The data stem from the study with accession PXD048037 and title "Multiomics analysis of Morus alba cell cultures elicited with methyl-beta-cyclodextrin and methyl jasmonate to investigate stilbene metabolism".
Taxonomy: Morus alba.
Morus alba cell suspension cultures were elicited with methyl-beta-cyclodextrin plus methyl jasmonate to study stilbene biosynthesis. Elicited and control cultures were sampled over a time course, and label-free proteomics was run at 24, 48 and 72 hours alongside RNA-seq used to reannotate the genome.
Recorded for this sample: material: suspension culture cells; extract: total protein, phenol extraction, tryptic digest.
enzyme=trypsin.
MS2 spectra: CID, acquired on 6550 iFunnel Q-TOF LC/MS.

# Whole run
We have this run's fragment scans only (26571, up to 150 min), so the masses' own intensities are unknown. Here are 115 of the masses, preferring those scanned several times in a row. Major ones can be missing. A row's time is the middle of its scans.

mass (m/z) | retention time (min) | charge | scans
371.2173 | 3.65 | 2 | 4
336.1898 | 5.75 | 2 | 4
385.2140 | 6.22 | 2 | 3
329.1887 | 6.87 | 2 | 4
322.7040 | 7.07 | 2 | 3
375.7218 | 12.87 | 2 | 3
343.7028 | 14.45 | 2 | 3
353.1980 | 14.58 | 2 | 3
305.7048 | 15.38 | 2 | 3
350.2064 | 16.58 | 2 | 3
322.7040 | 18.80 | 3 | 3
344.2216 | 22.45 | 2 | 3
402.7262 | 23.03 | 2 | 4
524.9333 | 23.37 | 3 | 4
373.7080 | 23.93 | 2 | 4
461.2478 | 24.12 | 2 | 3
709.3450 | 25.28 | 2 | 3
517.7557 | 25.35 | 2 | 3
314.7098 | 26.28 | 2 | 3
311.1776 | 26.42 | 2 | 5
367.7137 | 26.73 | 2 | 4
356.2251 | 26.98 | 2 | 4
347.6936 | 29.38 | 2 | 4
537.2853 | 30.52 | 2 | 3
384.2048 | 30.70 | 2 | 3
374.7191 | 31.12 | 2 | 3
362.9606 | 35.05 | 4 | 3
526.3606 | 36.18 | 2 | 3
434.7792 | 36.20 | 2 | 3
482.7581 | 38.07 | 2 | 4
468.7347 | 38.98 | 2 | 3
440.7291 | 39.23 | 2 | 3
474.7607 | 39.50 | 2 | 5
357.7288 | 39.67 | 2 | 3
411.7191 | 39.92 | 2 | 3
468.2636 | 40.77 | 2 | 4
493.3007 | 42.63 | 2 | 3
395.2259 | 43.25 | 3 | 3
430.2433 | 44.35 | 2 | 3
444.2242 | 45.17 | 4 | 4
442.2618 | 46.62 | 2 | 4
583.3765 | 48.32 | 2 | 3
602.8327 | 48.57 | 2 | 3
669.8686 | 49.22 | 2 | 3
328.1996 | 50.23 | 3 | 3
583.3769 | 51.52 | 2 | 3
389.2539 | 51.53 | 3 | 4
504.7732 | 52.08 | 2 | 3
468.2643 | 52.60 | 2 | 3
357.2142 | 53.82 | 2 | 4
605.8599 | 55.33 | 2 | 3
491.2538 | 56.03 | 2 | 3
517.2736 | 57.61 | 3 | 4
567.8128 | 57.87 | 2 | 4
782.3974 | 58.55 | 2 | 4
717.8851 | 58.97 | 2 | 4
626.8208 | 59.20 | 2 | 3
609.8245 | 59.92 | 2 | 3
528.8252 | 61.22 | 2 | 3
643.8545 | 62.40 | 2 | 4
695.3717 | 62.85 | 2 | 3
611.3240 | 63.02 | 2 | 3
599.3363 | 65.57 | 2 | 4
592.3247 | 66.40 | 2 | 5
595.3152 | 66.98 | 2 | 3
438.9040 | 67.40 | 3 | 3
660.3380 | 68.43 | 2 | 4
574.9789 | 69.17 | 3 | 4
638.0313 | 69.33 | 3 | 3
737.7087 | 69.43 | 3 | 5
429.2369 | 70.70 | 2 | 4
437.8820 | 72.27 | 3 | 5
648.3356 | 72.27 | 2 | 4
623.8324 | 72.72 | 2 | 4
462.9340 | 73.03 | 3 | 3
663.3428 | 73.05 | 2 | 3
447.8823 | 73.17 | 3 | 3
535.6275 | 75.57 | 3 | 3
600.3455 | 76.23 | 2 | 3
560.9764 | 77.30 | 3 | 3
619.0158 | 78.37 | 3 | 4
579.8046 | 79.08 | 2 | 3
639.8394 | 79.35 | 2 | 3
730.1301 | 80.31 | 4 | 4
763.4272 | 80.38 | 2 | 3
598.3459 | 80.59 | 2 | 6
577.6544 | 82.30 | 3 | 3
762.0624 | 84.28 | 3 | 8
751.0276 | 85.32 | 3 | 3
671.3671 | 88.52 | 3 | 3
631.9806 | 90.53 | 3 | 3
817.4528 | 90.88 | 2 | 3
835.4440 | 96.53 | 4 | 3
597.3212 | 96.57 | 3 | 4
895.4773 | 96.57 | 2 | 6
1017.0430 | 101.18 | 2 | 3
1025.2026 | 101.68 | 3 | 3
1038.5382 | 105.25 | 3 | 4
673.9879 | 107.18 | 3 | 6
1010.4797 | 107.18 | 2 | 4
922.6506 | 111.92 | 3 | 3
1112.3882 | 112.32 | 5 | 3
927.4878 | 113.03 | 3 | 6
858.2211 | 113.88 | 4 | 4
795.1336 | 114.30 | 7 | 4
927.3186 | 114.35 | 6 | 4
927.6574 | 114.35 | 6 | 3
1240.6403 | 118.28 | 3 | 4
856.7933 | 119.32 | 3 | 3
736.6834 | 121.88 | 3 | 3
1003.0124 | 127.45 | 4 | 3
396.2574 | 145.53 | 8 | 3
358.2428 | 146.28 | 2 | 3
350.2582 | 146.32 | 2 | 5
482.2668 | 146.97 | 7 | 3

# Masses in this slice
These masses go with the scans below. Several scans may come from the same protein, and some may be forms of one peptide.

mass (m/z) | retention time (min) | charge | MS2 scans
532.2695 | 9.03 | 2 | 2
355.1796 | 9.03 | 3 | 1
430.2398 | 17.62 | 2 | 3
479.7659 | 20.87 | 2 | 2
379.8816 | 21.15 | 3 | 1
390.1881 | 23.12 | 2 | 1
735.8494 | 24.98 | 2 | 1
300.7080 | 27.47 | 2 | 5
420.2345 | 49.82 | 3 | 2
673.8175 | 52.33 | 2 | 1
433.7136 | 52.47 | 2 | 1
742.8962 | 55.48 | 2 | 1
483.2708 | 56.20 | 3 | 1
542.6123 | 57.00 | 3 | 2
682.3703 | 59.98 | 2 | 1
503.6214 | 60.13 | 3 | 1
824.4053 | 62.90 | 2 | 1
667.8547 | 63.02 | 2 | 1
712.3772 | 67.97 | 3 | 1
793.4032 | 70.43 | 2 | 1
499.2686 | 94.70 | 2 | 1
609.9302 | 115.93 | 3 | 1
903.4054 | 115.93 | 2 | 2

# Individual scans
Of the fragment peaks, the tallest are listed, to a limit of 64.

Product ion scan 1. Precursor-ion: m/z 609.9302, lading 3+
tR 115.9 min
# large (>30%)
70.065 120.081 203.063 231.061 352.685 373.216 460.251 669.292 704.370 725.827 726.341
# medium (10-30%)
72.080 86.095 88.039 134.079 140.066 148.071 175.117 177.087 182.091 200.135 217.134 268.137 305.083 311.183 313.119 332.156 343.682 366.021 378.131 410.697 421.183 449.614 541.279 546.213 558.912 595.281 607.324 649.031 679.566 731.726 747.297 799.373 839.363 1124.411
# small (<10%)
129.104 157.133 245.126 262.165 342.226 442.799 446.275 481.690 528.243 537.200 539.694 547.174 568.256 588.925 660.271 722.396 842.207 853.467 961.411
Labelled peaks: {"y1 +R": 175.12, "y3 +PT": 373.22, "y4 +S": 460.25, "y5 +F": 607.32, "y6 +P": 704.37, "y6++": 352.69, "y9++ +FFD[+21.9819]": 568.26, "y11++ +SD": 669.29, "y12++ +L": 725.83, "y13++ +F": 799.37, "b2 +DD": 231.06, "b3 +F": 378.13, "b9": 1124.41, "y6-H2O++": 343.68, "a1": 88.04, "a2": 203.06, "int. PF-CO": 217.13, "int. PF": 245.13, "int. DFFD[+21.9819]": 547.17, "imm(P)": 70.07, "imm(L/I)": 86.10, "imm(F)": 120.08}
Likeliest peptide: DDFLSDFFDPFSPTR with a sodium ion in place of a proton (+21.982 Da) (unlocalised) [90%]
From: SHSP domain-containing protein (L484_001270, W9T1J8, Morus notabilis)

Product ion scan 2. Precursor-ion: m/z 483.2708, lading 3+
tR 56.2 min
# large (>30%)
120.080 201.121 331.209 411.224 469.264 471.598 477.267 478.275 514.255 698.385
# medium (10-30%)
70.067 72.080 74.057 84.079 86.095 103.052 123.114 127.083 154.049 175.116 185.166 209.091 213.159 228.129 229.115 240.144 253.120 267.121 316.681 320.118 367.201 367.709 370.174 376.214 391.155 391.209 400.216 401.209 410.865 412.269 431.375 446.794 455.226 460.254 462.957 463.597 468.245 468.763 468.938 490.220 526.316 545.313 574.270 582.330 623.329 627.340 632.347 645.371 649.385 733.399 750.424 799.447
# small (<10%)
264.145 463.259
Labelled peaks: {"y1 +R": 175.12, "y3 +GV": 331.21, "y4 +F": 478.28, "y5 +K[+43.0058]": 649.39, "y6 +T": 750.42, "b4": 514.26, "b5 +L": 627.34, "b6 +A": 698.39, "b7++ +T": 400.22, "y5-NH3": 632.35, "y5-NH3++": 316.68, "y6-NH3": 733.40, "y6-NH3++": 367.20, "b7-H2O++": 391.21, "parent-H2O+++": 477.27, "imm(V)": 72.08, "imm(L/I)": 86.10, "imm(F)": 120.08}
Likeliest peptide: ERVELATK[+43.0058]FGVR [90%]
From: NADP-dependent oxidoreductase domain-containing protein (L484_022319, W9QJ44, Morus notabilis)

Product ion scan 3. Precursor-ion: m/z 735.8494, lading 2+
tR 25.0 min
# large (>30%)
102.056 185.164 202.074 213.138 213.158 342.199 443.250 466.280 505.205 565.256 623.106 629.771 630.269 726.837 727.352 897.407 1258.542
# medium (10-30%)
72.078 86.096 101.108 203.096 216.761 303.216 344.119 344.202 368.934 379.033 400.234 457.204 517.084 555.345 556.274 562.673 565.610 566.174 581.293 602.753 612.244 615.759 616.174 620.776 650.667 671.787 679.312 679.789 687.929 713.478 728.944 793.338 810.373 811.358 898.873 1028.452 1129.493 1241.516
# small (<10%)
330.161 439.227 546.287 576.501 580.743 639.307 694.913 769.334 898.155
Labelled peaks: {"y2 +RK": 303.22, "y3 +Y": 466.28, "y4 +D": 581.29, "y6 +ND": 810.37, "y7 +S": 897.41, "y8 +M": 1028.45, "y9 +T": 1129.49, "y9++": 565.26, "y10 +E": 1258.54, "y10++": 629.77, "y11++ +V": 679.31, "b2 +LV": 213.16, "b3 +E": 342.20, "b4 +T": 443.25, "y6-NH3": 793.34, "y10-NH3": 1241.52, "y10-H2O++": 620.78, "b5-H2O": 556.27, "a2": 185.16, "parent-H2O++": 726.84, "imm(V)": 72.08, "imm(L/I)": 86.10, "imm(K)": 101.11, "imm(E)": 102.06, "y10++ isotope": 630.27}
Likeliest peptide: LVETMSNDDYRK [99%]
From: NADP-dependent oxidoreductase domain-containing protein (L484_022319, W9QJ44, Morus notabilis)

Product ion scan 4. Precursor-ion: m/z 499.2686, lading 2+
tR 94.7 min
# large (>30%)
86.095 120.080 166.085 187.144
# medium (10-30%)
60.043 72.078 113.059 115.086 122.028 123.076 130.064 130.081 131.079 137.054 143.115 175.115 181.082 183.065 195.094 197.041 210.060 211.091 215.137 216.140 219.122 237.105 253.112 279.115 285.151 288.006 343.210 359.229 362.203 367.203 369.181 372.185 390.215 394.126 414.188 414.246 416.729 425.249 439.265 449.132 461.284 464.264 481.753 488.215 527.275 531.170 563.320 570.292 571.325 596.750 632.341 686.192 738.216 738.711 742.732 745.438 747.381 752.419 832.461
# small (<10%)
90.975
Labelled peaks: {"y1 +F": 166.09, "b2 +TL": 215.14, "b3 +F": 362.20, "b4 +V": 461.28, "b6 +GN": 632.34, "b7 +L": 745.44, "b8 +S": 832.46, "a2": 187.14, "imm(V)": 72.08, "imm(L/I)": 86.10, "imm(F)": 120.08}
Likeliest peptide: TLFVGNLSF [98%]
From: RRM domain-containing protein (L484_018090, W9R5T2, Morus notabilis)

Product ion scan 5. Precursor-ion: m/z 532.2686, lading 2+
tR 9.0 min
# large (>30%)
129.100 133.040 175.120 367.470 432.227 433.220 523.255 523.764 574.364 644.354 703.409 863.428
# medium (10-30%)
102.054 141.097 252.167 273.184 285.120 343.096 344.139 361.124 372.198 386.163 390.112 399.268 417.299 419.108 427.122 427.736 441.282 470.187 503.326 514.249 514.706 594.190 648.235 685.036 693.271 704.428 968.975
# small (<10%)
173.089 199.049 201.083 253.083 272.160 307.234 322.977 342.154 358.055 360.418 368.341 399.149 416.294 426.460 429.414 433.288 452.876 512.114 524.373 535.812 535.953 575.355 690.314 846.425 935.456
Labelled peaks: {"y1 +R": 175.12, "y3 +LK": 416.29, "y4 +S": 503.33, "y4++": 252.17, "y5 +A": 574.36, "y6 +E": 703.41, "y7 +C[+57.0215]": 863.43, "y7++": 432.23, "b2 +EA": 201.08, "b3 +C[+57.0215]": 361.12, "b6 +EAS": 648.24, "y3-NH3": 399.27, "y7-NH3": 846.43, "a1": 102.05, "a2": 173.09, "parent-H2O++": 523.26, "int. ASL": 272.16}
Likeliest peptide: EAC[+57.0215]EASLKR [90%]
From: NADP-dependent oxidoreductase domain-containing protein (L484_022319, W9QJ44, Morus notabilis)

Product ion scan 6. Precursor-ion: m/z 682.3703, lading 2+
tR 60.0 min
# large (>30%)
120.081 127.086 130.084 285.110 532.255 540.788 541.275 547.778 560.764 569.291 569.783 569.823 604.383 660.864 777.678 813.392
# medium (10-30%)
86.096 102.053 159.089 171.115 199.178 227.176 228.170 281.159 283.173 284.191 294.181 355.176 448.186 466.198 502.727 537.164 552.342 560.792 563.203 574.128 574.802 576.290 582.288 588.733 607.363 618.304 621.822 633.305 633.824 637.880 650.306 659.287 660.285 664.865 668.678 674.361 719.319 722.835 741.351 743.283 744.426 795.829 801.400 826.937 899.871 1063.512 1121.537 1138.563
Labelled peaks: {"y2 +FK": 294.18, "y6": 741.35, "y9++ +PK[+43.0058]A": 540.79, "y10++ +G": 569.29, "b2 +IL": 227.18, "b5 +GPK[+43.0058]": 552.34, "y1-NH3": 130.08, "y9-NH3": 1063.51, "y9-NH3++": 532.26, "a2": 199.18, "int. SC[+57.0215]IS": 448.19, "imm(L/I)": 86.10, "imm(F)": 120.08}
Likeliest peptide: ILGPK[+43.0058]ASC[+57.0215]ISFK [30%]
From: UDP-arabinopyranose mutase (L484_007366, W9QXM6, Morus notabilis), if the peptide is right

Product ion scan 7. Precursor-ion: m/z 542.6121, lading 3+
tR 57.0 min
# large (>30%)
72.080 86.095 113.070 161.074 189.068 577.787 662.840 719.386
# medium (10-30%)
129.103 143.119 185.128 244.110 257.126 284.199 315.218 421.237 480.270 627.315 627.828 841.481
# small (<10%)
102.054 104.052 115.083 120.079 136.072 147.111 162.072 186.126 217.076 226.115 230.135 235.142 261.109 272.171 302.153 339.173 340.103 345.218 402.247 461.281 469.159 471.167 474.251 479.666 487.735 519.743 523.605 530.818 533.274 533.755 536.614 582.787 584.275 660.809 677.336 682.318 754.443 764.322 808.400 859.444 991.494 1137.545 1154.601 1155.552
Labelled peaks: {"y1 +K": 147.11, "y4 +EGK": 461.28, "y6 +SE": 677.34, "y6++": 339.17, "y9 +NSL": 991.49, "y10++ +Y": 577.79, "y11++ +V": 627.32, "y12++ +A": 662.84, "y13++ +L": 719.39, "b2 +GM": 189.07, "b3 +L": 302.15, "y1-H2O": 129.10, "y8-H2O": 859.44, "y9-NH3++": 487.74, "y10-NH3": 1137.55, "a2": 161.07, "parent-H2O+++": 536.61, "int. LA": 185.13, "imm(V)": 72.08, "imm(L/I)": 86.10, "imm(E)": 102.05, "imm(M)": 104.05, "imm(Y)": 136.07}
Likeliest peptide: GMLAVYNSLSEEGKK [99%]
From: Acetohydroxy-acid reductoisomerase (L484_004803, W9R9X3, Morus notabilis)

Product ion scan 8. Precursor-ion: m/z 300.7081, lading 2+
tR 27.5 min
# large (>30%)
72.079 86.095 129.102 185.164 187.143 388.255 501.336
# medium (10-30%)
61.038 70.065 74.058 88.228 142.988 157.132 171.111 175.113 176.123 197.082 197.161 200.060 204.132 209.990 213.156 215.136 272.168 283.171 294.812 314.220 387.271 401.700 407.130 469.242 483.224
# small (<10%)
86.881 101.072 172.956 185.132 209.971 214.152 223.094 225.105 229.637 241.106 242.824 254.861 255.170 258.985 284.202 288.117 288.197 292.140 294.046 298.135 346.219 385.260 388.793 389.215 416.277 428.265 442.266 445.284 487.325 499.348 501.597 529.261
Labelled peaks: none
Likeliest peptide: not identified

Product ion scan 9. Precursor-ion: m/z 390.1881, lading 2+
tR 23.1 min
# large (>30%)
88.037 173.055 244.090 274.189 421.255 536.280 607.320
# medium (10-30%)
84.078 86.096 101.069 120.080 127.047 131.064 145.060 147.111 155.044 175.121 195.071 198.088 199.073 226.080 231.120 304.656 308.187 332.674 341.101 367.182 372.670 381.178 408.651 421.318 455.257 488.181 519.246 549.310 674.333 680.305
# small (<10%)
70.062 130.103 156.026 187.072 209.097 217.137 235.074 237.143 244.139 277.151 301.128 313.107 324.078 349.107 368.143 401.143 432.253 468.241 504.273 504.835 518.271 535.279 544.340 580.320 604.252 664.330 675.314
Labelled peaks: {"y1 +R": 175.12, "y2 +V": 274.19, "y3 +F": 421.26, "y4 +D": 536.28, "y5 +A": 607.32, "y6 +G": 664.33, "y6++": 332.67, "b2 +DG": 173.06, "b3 +A": 244.09, "y4-H2O": 518.27, "y4-NH3": 519.25, "b2-H2O": 155.04, "b3-H2O": 226.08, "b5-H2O": 488.18, "a2": 145.06, "parent-H2O++": 381.18, "int. AD": 187.07, "imm(F)": 120.08}
Likeliest peptide: DGADFVR [99%]
From: UDP-arabinopyranose mutase (L484_007366, W9QXM6, Morus notabilis)

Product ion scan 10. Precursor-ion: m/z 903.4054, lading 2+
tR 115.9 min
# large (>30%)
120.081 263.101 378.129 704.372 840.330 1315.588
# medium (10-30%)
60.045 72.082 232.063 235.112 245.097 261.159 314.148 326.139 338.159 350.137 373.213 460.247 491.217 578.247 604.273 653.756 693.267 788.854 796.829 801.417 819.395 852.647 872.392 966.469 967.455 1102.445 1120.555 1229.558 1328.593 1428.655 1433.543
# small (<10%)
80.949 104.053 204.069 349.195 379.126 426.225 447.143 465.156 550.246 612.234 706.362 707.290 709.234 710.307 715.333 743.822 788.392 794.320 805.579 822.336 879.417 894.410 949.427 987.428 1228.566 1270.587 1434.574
Compared with scan 1, this peptide measures about 21.97 Da lighter. Shared peaks include that scan's b3, y3, y4 and y6. Shifted by that mass, divided by the ion's charge: scan 1's b9 to 1102.45, y13++ to 788.39.
Labelled peaks: {"y3 +PTR": 373.21, "y4 +S": 460.25, "y6 +PF": 704.37, "y7 +D": 819.40, "y8 +F": 966.47, "y10 +DF": 1228.57, "y11 +S": 1315.59, "y12 +L": 1428.66, "y13++ +F": 788.39, "b3 +DDF": 378.13, "b4 +L": 491.22, "b5 +S": 578.25, "b6 +D": 693.27, "b7 +F": 840.33, "b8 +F": 987.43, "b9 +D": 1102.45, "y8-NH3": 949.43, "b7-H2O": 822.34, "a3": 350.14, "a5": 550.25, "parent-H2O++": 894.41, "int. FL": 261.16, "int. DF": 263.10, "imm(S)": 60.05, "imm(F)": 120.08}
Likeliest peptide: DDFLSDFFDPFSPTR [99%]
From: SHSP domain-containing protein (L484_001270, W9T1J8, Morus notabilis)

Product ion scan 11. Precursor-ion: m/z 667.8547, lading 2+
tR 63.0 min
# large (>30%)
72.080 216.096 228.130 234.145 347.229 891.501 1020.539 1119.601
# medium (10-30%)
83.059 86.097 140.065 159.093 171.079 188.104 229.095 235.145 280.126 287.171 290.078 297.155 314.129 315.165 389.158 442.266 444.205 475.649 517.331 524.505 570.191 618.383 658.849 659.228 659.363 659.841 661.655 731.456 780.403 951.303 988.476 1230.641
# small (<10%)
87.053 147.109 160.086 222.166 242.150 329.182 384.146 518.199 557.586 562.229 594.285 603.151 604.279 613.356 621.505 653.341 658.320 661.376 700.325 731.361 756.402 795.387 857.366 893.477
Labelled peaks: {"y2 +SK": 234.15, "y3 +I": 347.23, "y5 +GI": 517.33, "y6 +T": 618.38, "y7 +I": 731.46, "y8 +C[+57.0215]": 891.50, "y9 +E": 1020.54, "y10 +V": 1119.60, "b2 +NT": 216.10, "b3 +V": 315.17, "b4 +E": 444.21, "b9": 988.48, "b3-H2O": 297.16, "b8-H2O": 857.37, "a2": 188.10, "a3": 287.17, "parent-H2O++": 658.85, "int. EC[+57.0215]": 290.08, "imm(V)": 72.08, "imm(L/I)": 86.10}
Likeliest peptide: NTVEC[+57.0215]ITGIISK [99%]
From: Acetohydroxy-acid reductoisomerase (L484_004803, W9R9X3, Morus notabilis)
Likely also present: INTLLQGYSGIR, charge 2, m/z 667.88; its peaks: b3 329.18, b4 442.27, y7 780.40, y8 893.48

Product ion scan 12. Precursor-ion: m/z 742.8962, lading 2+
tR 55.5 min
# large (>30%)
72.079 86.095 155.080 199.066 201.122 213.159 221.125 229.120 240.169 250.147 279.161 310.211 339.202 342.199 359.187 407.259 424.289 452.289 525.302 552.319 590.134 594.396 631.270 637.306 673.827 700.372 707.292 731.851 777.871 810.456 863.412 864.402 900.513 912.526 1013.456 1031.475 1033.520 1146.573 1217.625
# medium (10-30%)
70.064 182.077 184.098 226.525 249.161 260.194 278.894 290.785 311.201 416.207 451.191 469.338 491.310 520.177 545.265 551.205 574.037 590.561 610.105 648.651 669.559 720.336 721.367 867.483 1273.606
Labelled peaks: {"y3 +PDK": 359.19, "y9": 863.41, "y11 +GI": 1033.52, "y12 +I": 1146.57, "y13 +A": 1217.63, "b2 +GP": 155.08, "b4 +LA": 339.20, "b5 +I": 452.29, "b9": 810.46, "b10 +G": 867.48, "a3": 240.17, "a5": 424.29, "imm(P)": 70.06, "imm(L/I)": 86.10}
Likeliest peptide: GPLAIGITSGASTPDK [90%]
From: 4-hydroxy-3-methylbut-2-enyl diphosphate reductase (A0A0M4K5E2, Morus alba)

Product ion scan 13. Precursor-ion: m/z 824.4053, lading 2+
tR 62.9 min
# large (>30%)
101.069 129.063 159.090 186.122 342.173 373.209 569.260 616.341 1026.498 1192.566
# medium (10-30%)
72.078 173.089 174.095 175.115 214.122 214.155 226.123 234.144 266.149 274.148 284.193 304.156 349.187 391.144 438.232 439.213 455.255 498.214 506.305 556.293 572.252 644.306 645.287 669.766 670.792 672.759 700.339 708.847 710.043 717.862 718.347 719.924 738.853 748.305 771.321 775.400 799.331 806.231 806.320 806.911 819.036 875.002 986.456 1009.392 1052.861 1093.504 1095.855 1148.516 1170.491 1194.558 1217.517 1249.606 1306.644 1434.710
Labelled peaks: none
Likeliest peptide: no reliable match

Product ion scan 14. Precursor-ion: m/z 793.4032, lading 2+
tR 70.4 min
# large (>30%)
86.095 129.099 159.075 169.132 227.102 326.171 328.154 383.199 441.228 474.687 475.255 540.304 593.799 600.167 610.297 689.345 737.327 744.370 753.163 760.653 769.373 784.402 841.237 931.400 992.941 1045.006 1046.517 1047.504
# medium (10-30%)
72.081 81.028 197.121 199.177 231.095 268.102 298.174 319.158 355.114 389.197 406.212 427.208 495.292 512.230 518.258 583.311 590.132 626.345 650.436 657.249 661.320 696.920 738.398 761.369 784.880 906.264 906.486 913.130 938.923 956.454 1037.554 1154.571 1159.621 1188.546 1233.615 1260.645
Labelled peaks: {"y3 +QMK": 406.21, "y9": 1046.52, "y10 +L": 1159.62, "y11 +T": 1260.65, "b3 +VPE": 326.17, "b5 +TL": 540.30, "b7 +PT": 738.40, "a2": 169.13, "a3": 298.17, "parent-H2O++": 784.40, "imm(V)": 72.08, "imm(L/I)": 86.10}
Likeliest peptide: VPETLPTEALEQMK [90%]
From: NAD(P)H dehydrogenase (quinone) (L484_009041, W9RZW9, Morus notabilis)

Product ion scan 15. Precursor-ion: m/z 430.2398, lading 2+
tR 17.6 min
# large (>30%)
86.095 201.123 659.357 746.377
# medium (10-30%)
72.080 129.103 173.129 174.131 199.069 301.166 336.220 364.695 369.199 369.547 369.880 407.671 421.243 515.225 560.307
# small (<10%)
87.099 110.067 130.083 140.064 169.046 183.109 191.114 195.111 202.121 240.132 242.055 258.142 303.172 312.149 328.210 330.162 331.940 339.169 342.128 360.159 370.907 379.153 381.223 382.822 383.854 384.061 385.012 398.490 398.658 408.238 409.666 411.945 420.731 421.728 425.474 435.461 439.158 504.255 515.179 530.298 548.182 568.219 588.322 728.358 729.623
Labelled peaks: {"y2 +QR": 303.17, "y5 +GGL": 530.30, "y6 +E": 659.36, "y7 +S": 746.38, "b2 +IS": 201.12, "b3 +E": 330.16, "y7-H2O": 728.36, "y7-H2O++": 364.70, "b2-H2O": 183.11, "b3-H2O": 312.15, "a2": 173.13, "parent-NH3++": 421.73, "imm(L/I)": 86.10, "imm(L/I) isotope": 87.10}
Likeliest peptide: ISEGGLQR [80%]
From: Sucrose synthase (L484_011123, W9QMM2, Morus notabilis), if the peptide is right

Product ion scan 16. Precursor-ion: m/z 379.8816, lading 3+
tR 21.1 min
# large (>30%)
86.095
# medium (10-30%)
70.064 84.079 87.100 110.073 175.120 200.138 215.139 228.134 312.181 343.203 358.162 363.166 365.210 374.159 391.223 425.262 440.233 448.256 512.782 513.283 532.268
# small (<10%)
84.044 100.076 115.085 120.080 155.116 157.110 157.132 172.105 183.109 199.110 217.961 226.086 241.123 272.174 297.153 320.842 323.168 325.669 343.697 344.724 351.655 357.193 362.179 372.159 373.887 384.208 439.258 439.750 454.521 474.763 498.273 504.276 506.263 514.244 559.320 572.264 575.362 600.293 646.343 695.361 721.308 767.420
Labelled peaks: {"y1 +R": 175.12, "y2 +H": 312.18, "y3 +L": 425.26, "y6 +DNL": 767.42, "y6++": 384.21, "y7++ +K": 448.26, "y8++ +E": 512.78, "b5": 600.29, "b6++ +L": 357.19, "y1-H2O": 157.11, "y7-H2O++": 439.26, "y7-NH3++": 439.75, "y8-NH3++": 504.28, "b6-H2O": 695.36, "a2": 215.14, "parent-H2O+++": 373.89, "imm(E-H2O)": 84.04, "imm(K-NH3)": 84.08, "imm(L/I)": 86.10, "imm(H)": 110.07, "imm(L/I) isotope": 87.10, "y8++ isotope": 513.28}
Likeliest peptide: IEKDNLLHR [90%]
From: isopentenyl-diphosphate Delta-isomerase (IDI, A0A0M4LB00, Morus alba)

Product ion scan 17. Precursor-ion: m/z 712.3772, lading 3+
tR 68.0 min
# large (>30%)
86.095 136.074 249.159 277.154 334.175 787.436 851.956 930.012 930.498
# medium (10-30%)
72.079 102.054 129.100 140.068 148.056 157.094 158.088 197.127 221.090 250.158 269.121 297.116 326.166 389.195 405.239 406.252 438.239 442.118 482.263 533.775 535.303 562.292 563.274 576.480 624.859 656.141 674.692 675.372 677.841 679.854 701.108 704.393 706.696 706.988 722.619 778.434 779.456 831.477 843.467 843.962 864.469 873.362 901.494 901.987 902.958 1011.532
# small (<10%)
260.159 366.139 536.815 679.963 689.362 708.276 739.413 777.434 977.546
Labelled peaks: {"y4": 438.24, "y5 +P": 535.30, "y8 +GGK": 777.43, "y9 +S": 864.47, "y10 +L": 977.55, "y16++": 787.44, "y17++ +E": 851.96, "y18++ +V": 901.49, "y20++ +YG": 1011.53, "b2 +LY": 277.15, "b3 +G": 334.18, "b5 +VE": 562.29, "a2": 249.16, "parent-NH3+++": 706.70, "int. PGPH": 389.20, "imm(V)": 72.08, "imm(L/I)": 86.10, "imm(E)": 102.05, "imm(Y)": 136.07}
Likeliest peptide: LYGVEPSESPVLSGGKPGPHK [99%]
From: Cysteine synthase (L484_004464, W9QUJ4, Morus notabilis)

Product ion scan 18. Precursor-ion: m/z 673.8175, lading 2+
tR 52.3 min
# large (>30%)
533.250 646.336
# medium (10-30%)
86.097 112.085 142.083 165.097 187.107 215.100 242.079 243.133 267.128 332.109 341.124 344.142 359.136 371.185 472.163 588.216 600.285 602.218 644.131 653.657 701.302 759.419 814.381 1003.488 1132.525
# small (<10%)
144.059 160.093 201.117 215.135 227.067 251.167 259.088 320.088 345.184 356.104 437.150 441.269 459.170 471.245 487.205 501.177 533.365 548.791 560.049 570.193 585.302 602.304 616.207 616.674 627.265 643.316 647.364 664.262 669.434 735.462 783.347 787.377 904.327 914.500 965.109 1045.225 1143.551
Labelled peaks: none
Likeliest peptide: unidentified

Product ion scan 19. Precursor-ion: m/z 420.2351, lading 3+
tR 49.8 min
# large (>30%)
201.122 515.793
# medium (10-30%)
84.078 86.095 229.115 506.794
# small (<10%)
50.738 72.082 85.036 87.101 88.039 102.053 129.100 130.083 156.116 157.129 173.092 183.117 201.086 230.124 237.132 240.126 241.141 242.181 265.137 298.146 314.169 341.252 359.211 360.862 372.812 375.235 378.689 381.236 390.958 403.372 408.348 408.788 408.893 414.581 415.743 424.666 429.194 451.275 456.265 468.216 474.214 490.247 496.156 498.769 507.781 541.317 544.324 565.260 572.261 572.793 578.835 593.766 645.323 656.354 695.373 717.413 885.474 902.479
Labelled peaks: {"y5": 717.41, "y5++": 359.21, "y7++ +AL": 451.28, "y8++ +E": 515.79, "b2 +LD": 229.12, "b4 +EA": 429.19, "y8-H2O++": 506.79, "a2": 201.12, "int. EA-CO": 173.09, "int. EA": 201.09, "int. EAL": 314.17, "imm(L/I)": 86.10, "imm(D)": 88.04, "imm(E)": 102.05}
Likeliest peptide: LDEALRSWLR [30%]
From: Blue copper protein (L484_004730, W9RTR2, Morus notabilis), if the peptide is right

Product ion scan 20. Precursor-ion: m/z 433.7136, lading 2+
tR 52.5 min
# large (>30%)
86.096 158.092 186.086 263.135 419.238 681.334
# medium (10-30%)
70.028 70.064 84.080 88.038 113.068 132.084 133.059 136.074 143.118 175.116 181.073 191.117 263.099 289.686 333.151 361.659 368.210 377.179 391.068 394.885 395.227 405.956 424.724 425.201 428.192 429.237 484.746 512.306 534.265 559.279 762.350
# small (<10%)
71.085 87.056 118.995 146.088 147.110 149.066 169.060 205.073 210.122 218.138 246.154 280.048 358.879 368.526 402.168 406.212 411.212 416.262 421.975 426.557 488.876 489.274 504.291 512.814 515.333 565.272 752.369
Labelled peaks: {"y1 +K": 147.11, "y4 +MGA": 406.21, "y5 +Q": 534.27, "y6 +F": 681.33, "y7 +A": 752.37, "b2 +NA": 186.09, "b3 +F": 333.15, "b2-NH3": 169.06, "a1": 87.06, "a2": 158.09, "parent-NH3++": 425.20, "imm(K-NH3)": 84.08}
Likeliest peptide: NAFQMGAK [70%]
From: Molybdate-anion transporter (L484_001704, W9QL27, Morus notabilis), if the peptide is right

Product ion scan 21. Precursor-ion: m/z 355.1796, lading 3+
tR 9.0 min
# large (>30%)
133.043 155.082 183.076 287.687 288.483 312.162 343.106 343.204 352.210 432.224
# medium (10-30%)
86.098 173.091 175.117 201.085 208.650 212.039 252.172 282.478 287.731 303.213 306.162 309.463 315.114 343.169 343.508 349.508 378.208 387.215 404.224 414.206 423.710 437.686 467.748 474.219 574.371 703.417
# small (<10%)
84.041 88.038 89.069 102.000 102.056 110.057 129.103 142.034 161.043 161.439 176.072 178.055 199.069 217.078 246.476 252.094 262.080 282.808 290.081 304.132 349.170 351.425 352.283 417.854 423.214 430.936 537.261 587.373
Same neutral mass as scan 5, in a different charge state and at about the same time. Shared peaks include scan 5's b2, y1, y4++, y5, y6 and y7++.
Labelled peaks: {"y1 +R": 175.12, "y2 +K": 303.21, "y3++ +L": 208.65, "y4++ +S": 252.17, "y5 +A": 574.37, "y5++": 287.69, "y6 +E": 703.42, "y6++": 352.21, "y7++ +C[+57.0215]": 432.22, "y7+++": 288.48, "y8++ +A": 467.75, "y8+++": 312.16, "b2 +EA": 201.09, "y6-H2O++": 343.20, "y7-H2O++": 423.21, "y7-NH3++": 423.71, "b2-H2O": 183.08, "b3-H2O": 343.11, "a1": 102.06, "a2": 173.09, "parent-H2O+++": 349.17, "parent-NH3+++": 349.51, "int. C[+57.0215]E": 290.08, "imm(L/I)": 86.10, "imm(C(cam))": 133.04}
Likeliest peptide: EAC[+57.0215]EASLKR [99%]
From: NADP-dependent oxidoreductase domain-containing protein (L484_022319, W9QJ44, Morus notabilis)

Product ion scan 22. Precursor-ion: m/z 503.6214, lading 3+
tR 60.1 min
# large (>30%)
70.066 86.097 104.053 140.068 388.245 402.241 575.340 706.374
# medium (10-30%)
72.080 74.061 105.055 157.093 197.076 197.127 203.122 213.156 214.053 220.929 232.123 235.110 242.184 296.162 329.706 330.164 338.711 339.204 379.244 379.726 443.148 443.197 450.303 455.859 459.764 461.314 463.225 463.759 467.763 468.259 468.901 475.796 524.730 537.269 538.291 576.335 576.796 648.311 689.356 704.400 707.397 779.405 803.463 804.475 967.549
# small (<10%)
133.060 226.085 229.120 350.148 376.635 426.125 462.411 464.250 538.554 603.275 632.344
Labelled peaks: {"y1++ +K": 74.06, "y5": 575.34, "y6 +M": 706.37, "y8++ +LV": 459.76, "b2 +LK": 242.18, "b3 +H": 379.24, "b5++ +PD": 296.16, "b6 +L": 704.40, "b7 +V": 803.46, "b7++": 402.24, "b8++ +M": 467.76, "b11++ +DLT": 632.34, "y6-NH3": 689.36, "int. DLT": 330.16, "int. HPDL": 463.23, "imm(P)": 70.07, "imm(V)": 72.08, "imm(L/I)": 86.10, "imm(M)": 104.05}
Likeliest peptide: LKHPDLVMDLTVK [99%]
From: C2H2-type domain-containing protein (L484_022506, W9QUS4, Morus notabilis)

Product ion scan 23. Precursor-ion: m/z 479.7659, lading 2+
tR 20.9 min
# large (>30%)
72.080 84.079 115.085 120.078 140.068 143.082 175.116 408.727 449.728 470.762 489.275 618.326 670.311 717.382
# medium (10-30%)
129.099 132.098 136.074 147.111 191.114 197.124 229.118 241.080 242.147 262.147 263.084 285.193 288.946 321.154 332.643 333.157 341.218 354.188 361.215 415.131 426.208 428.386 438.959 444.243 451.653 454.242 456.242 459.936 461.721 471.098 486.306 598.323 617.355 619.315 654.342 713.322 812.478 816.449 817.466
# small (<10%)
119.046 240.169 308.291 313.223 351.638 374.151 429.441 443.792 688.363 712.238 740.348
Labelled peaks: {"y1 +R": 175.12, "y2 +S": 262.15, "y3 +V": 361.22, "y4 +Q": 489.28, "y5 +E": 618.33, "y6 +V": 717.38, "y7 +V": 816.45, "y7++": 408.73, "y8++ +A": 444.24, "b2 +AA": 143.08, "b3 +V": 242.15, "b4 +V": 341.22, "b6 +EQ": 598.32, "a2": 115.09, "a4": 313.22, "parent-H2O++": 470.76, "int. VVEQ": 456.24, "imm(V)": 72.08}
Likeliest peptide: AAVVEQVSR [90%]
From: 1-aminocyclopropane-1-carboxylate oxidase-1-like protein (L484_004435, W9S808, Morus notabilis)

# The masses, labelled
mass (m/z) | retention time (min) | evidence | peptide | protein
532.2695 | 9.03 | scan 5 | EAC[+57.0215]EASLKR | NADP-dependent oxidoreductase domain-containing protein (W9QJ44)
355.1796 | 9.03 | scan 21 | EAC[+57.0215]EASLKR | NADP-dependent oxidoreductase domain-containing protein (W9QJ44)
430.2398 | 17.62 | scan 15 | ISEGGLQR (uncertain) | Sucrose synthase (W9QMM2), if the peptide is right
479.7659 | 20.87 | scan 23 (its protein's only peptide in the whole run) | AAVVEQVSR | 1-aminocyclopropane-1-carboxylate oxidase-1-like protein (W9S808) (rests on one peptide)
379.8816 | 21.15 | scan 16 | IEKDNLLHR | IDI
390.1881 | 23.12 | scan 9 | DGADFVR | UDP-arabinopyranose mutase (W9QXM6)
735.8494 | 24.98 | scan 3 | LVETMSNDDYRK | NADP-dependent oxidoreductase domain-containing protein (W9QJ44)
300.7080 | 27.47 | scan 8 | not assigned | -
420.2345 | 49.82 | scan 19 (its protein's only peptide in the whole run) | LDEALRSWLR (only a guess) | Blue copper protein (W9RTR2), if the peptide is right (rests on one peptide)
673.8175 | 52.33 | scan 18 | not assigned | -
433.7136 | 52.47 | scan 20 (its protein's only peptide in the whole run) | NAFQMGAK (uncertain) | Molybdate-anion transporter (W9QL27), if the peptide is right (rests on one peptide)
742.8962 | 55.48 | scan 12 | GPLAIGITSGASTPDK | 4-hydroxy-3-methylbut-2-enyl diphosphate reductase (A0A0M4K5E2)
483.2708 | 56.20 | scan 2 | ERVELATK[+43.0058]FGVR | NADP-dependent oxidoreductase domain-containing protein (W9QJ44)
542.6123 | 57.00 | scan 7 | GMLAVYNSLSEEGKK | Acetohydroxy-acid reductoisomerase (W9R9X3)
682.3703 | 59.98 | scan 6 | ILGPK[+43.0058]ASC[+57.0215]ISFK (only a guess) | UDP-arabinopyranose mutase (W9QXM6), if the peptide is right
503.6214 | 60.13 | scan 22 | LKHPDLVMDLTVK | C2H2-type domain-containing protein (W9QUS4)
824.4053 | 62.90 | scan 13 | not assigned | -
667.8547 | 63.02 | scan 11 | NTVEC[+57.0215]ITGIISK | Acetohydroxy-acid reductoisomerase (W9R9X3)
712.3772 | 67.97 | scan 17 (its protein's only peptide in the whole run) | LYGVEPSESPVLSGGKPGPHK | Cysteine synthase (W9QUJ4) (rests on one peptide)
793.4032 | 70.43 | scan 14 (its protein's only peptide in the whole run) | VPETLPTEALEQMK | NAD(P)H dehydrogenase (quinone) (W9RZW9) (rests on one peptide)
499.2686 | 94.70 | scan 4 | TLFVGNLSF | RRM domain-containing protein (W9R5T2)
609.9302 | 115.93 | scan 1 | DDFLSDFFDPFSPTR + a sodium ion in place of a proton (+21.982 Da) (site open) | SHSP domain-containing protein (W9T1J8)
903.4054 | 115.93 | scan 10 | DDFLSDFFDPFSPTR | SHSP domain-containing protein (W9T1J8)

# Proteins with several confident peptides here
- Scans 2, 3, 5 and 21: 3 peptides of NADP-dependent oxidoreductase domain-containing protein (L484_022319, W9QJ44, Morus notabilis). These scans cover residues 82-93, 111-119 and 223-234 of its 344 residues.
- Scans 7 and 11: 2 peptides of Acetohydroxy-acid reductoisomerase (L484_004803, W9R9X3, Morus notabilis). These scans cover residues 337-348 and 354-368 of its 427 residues.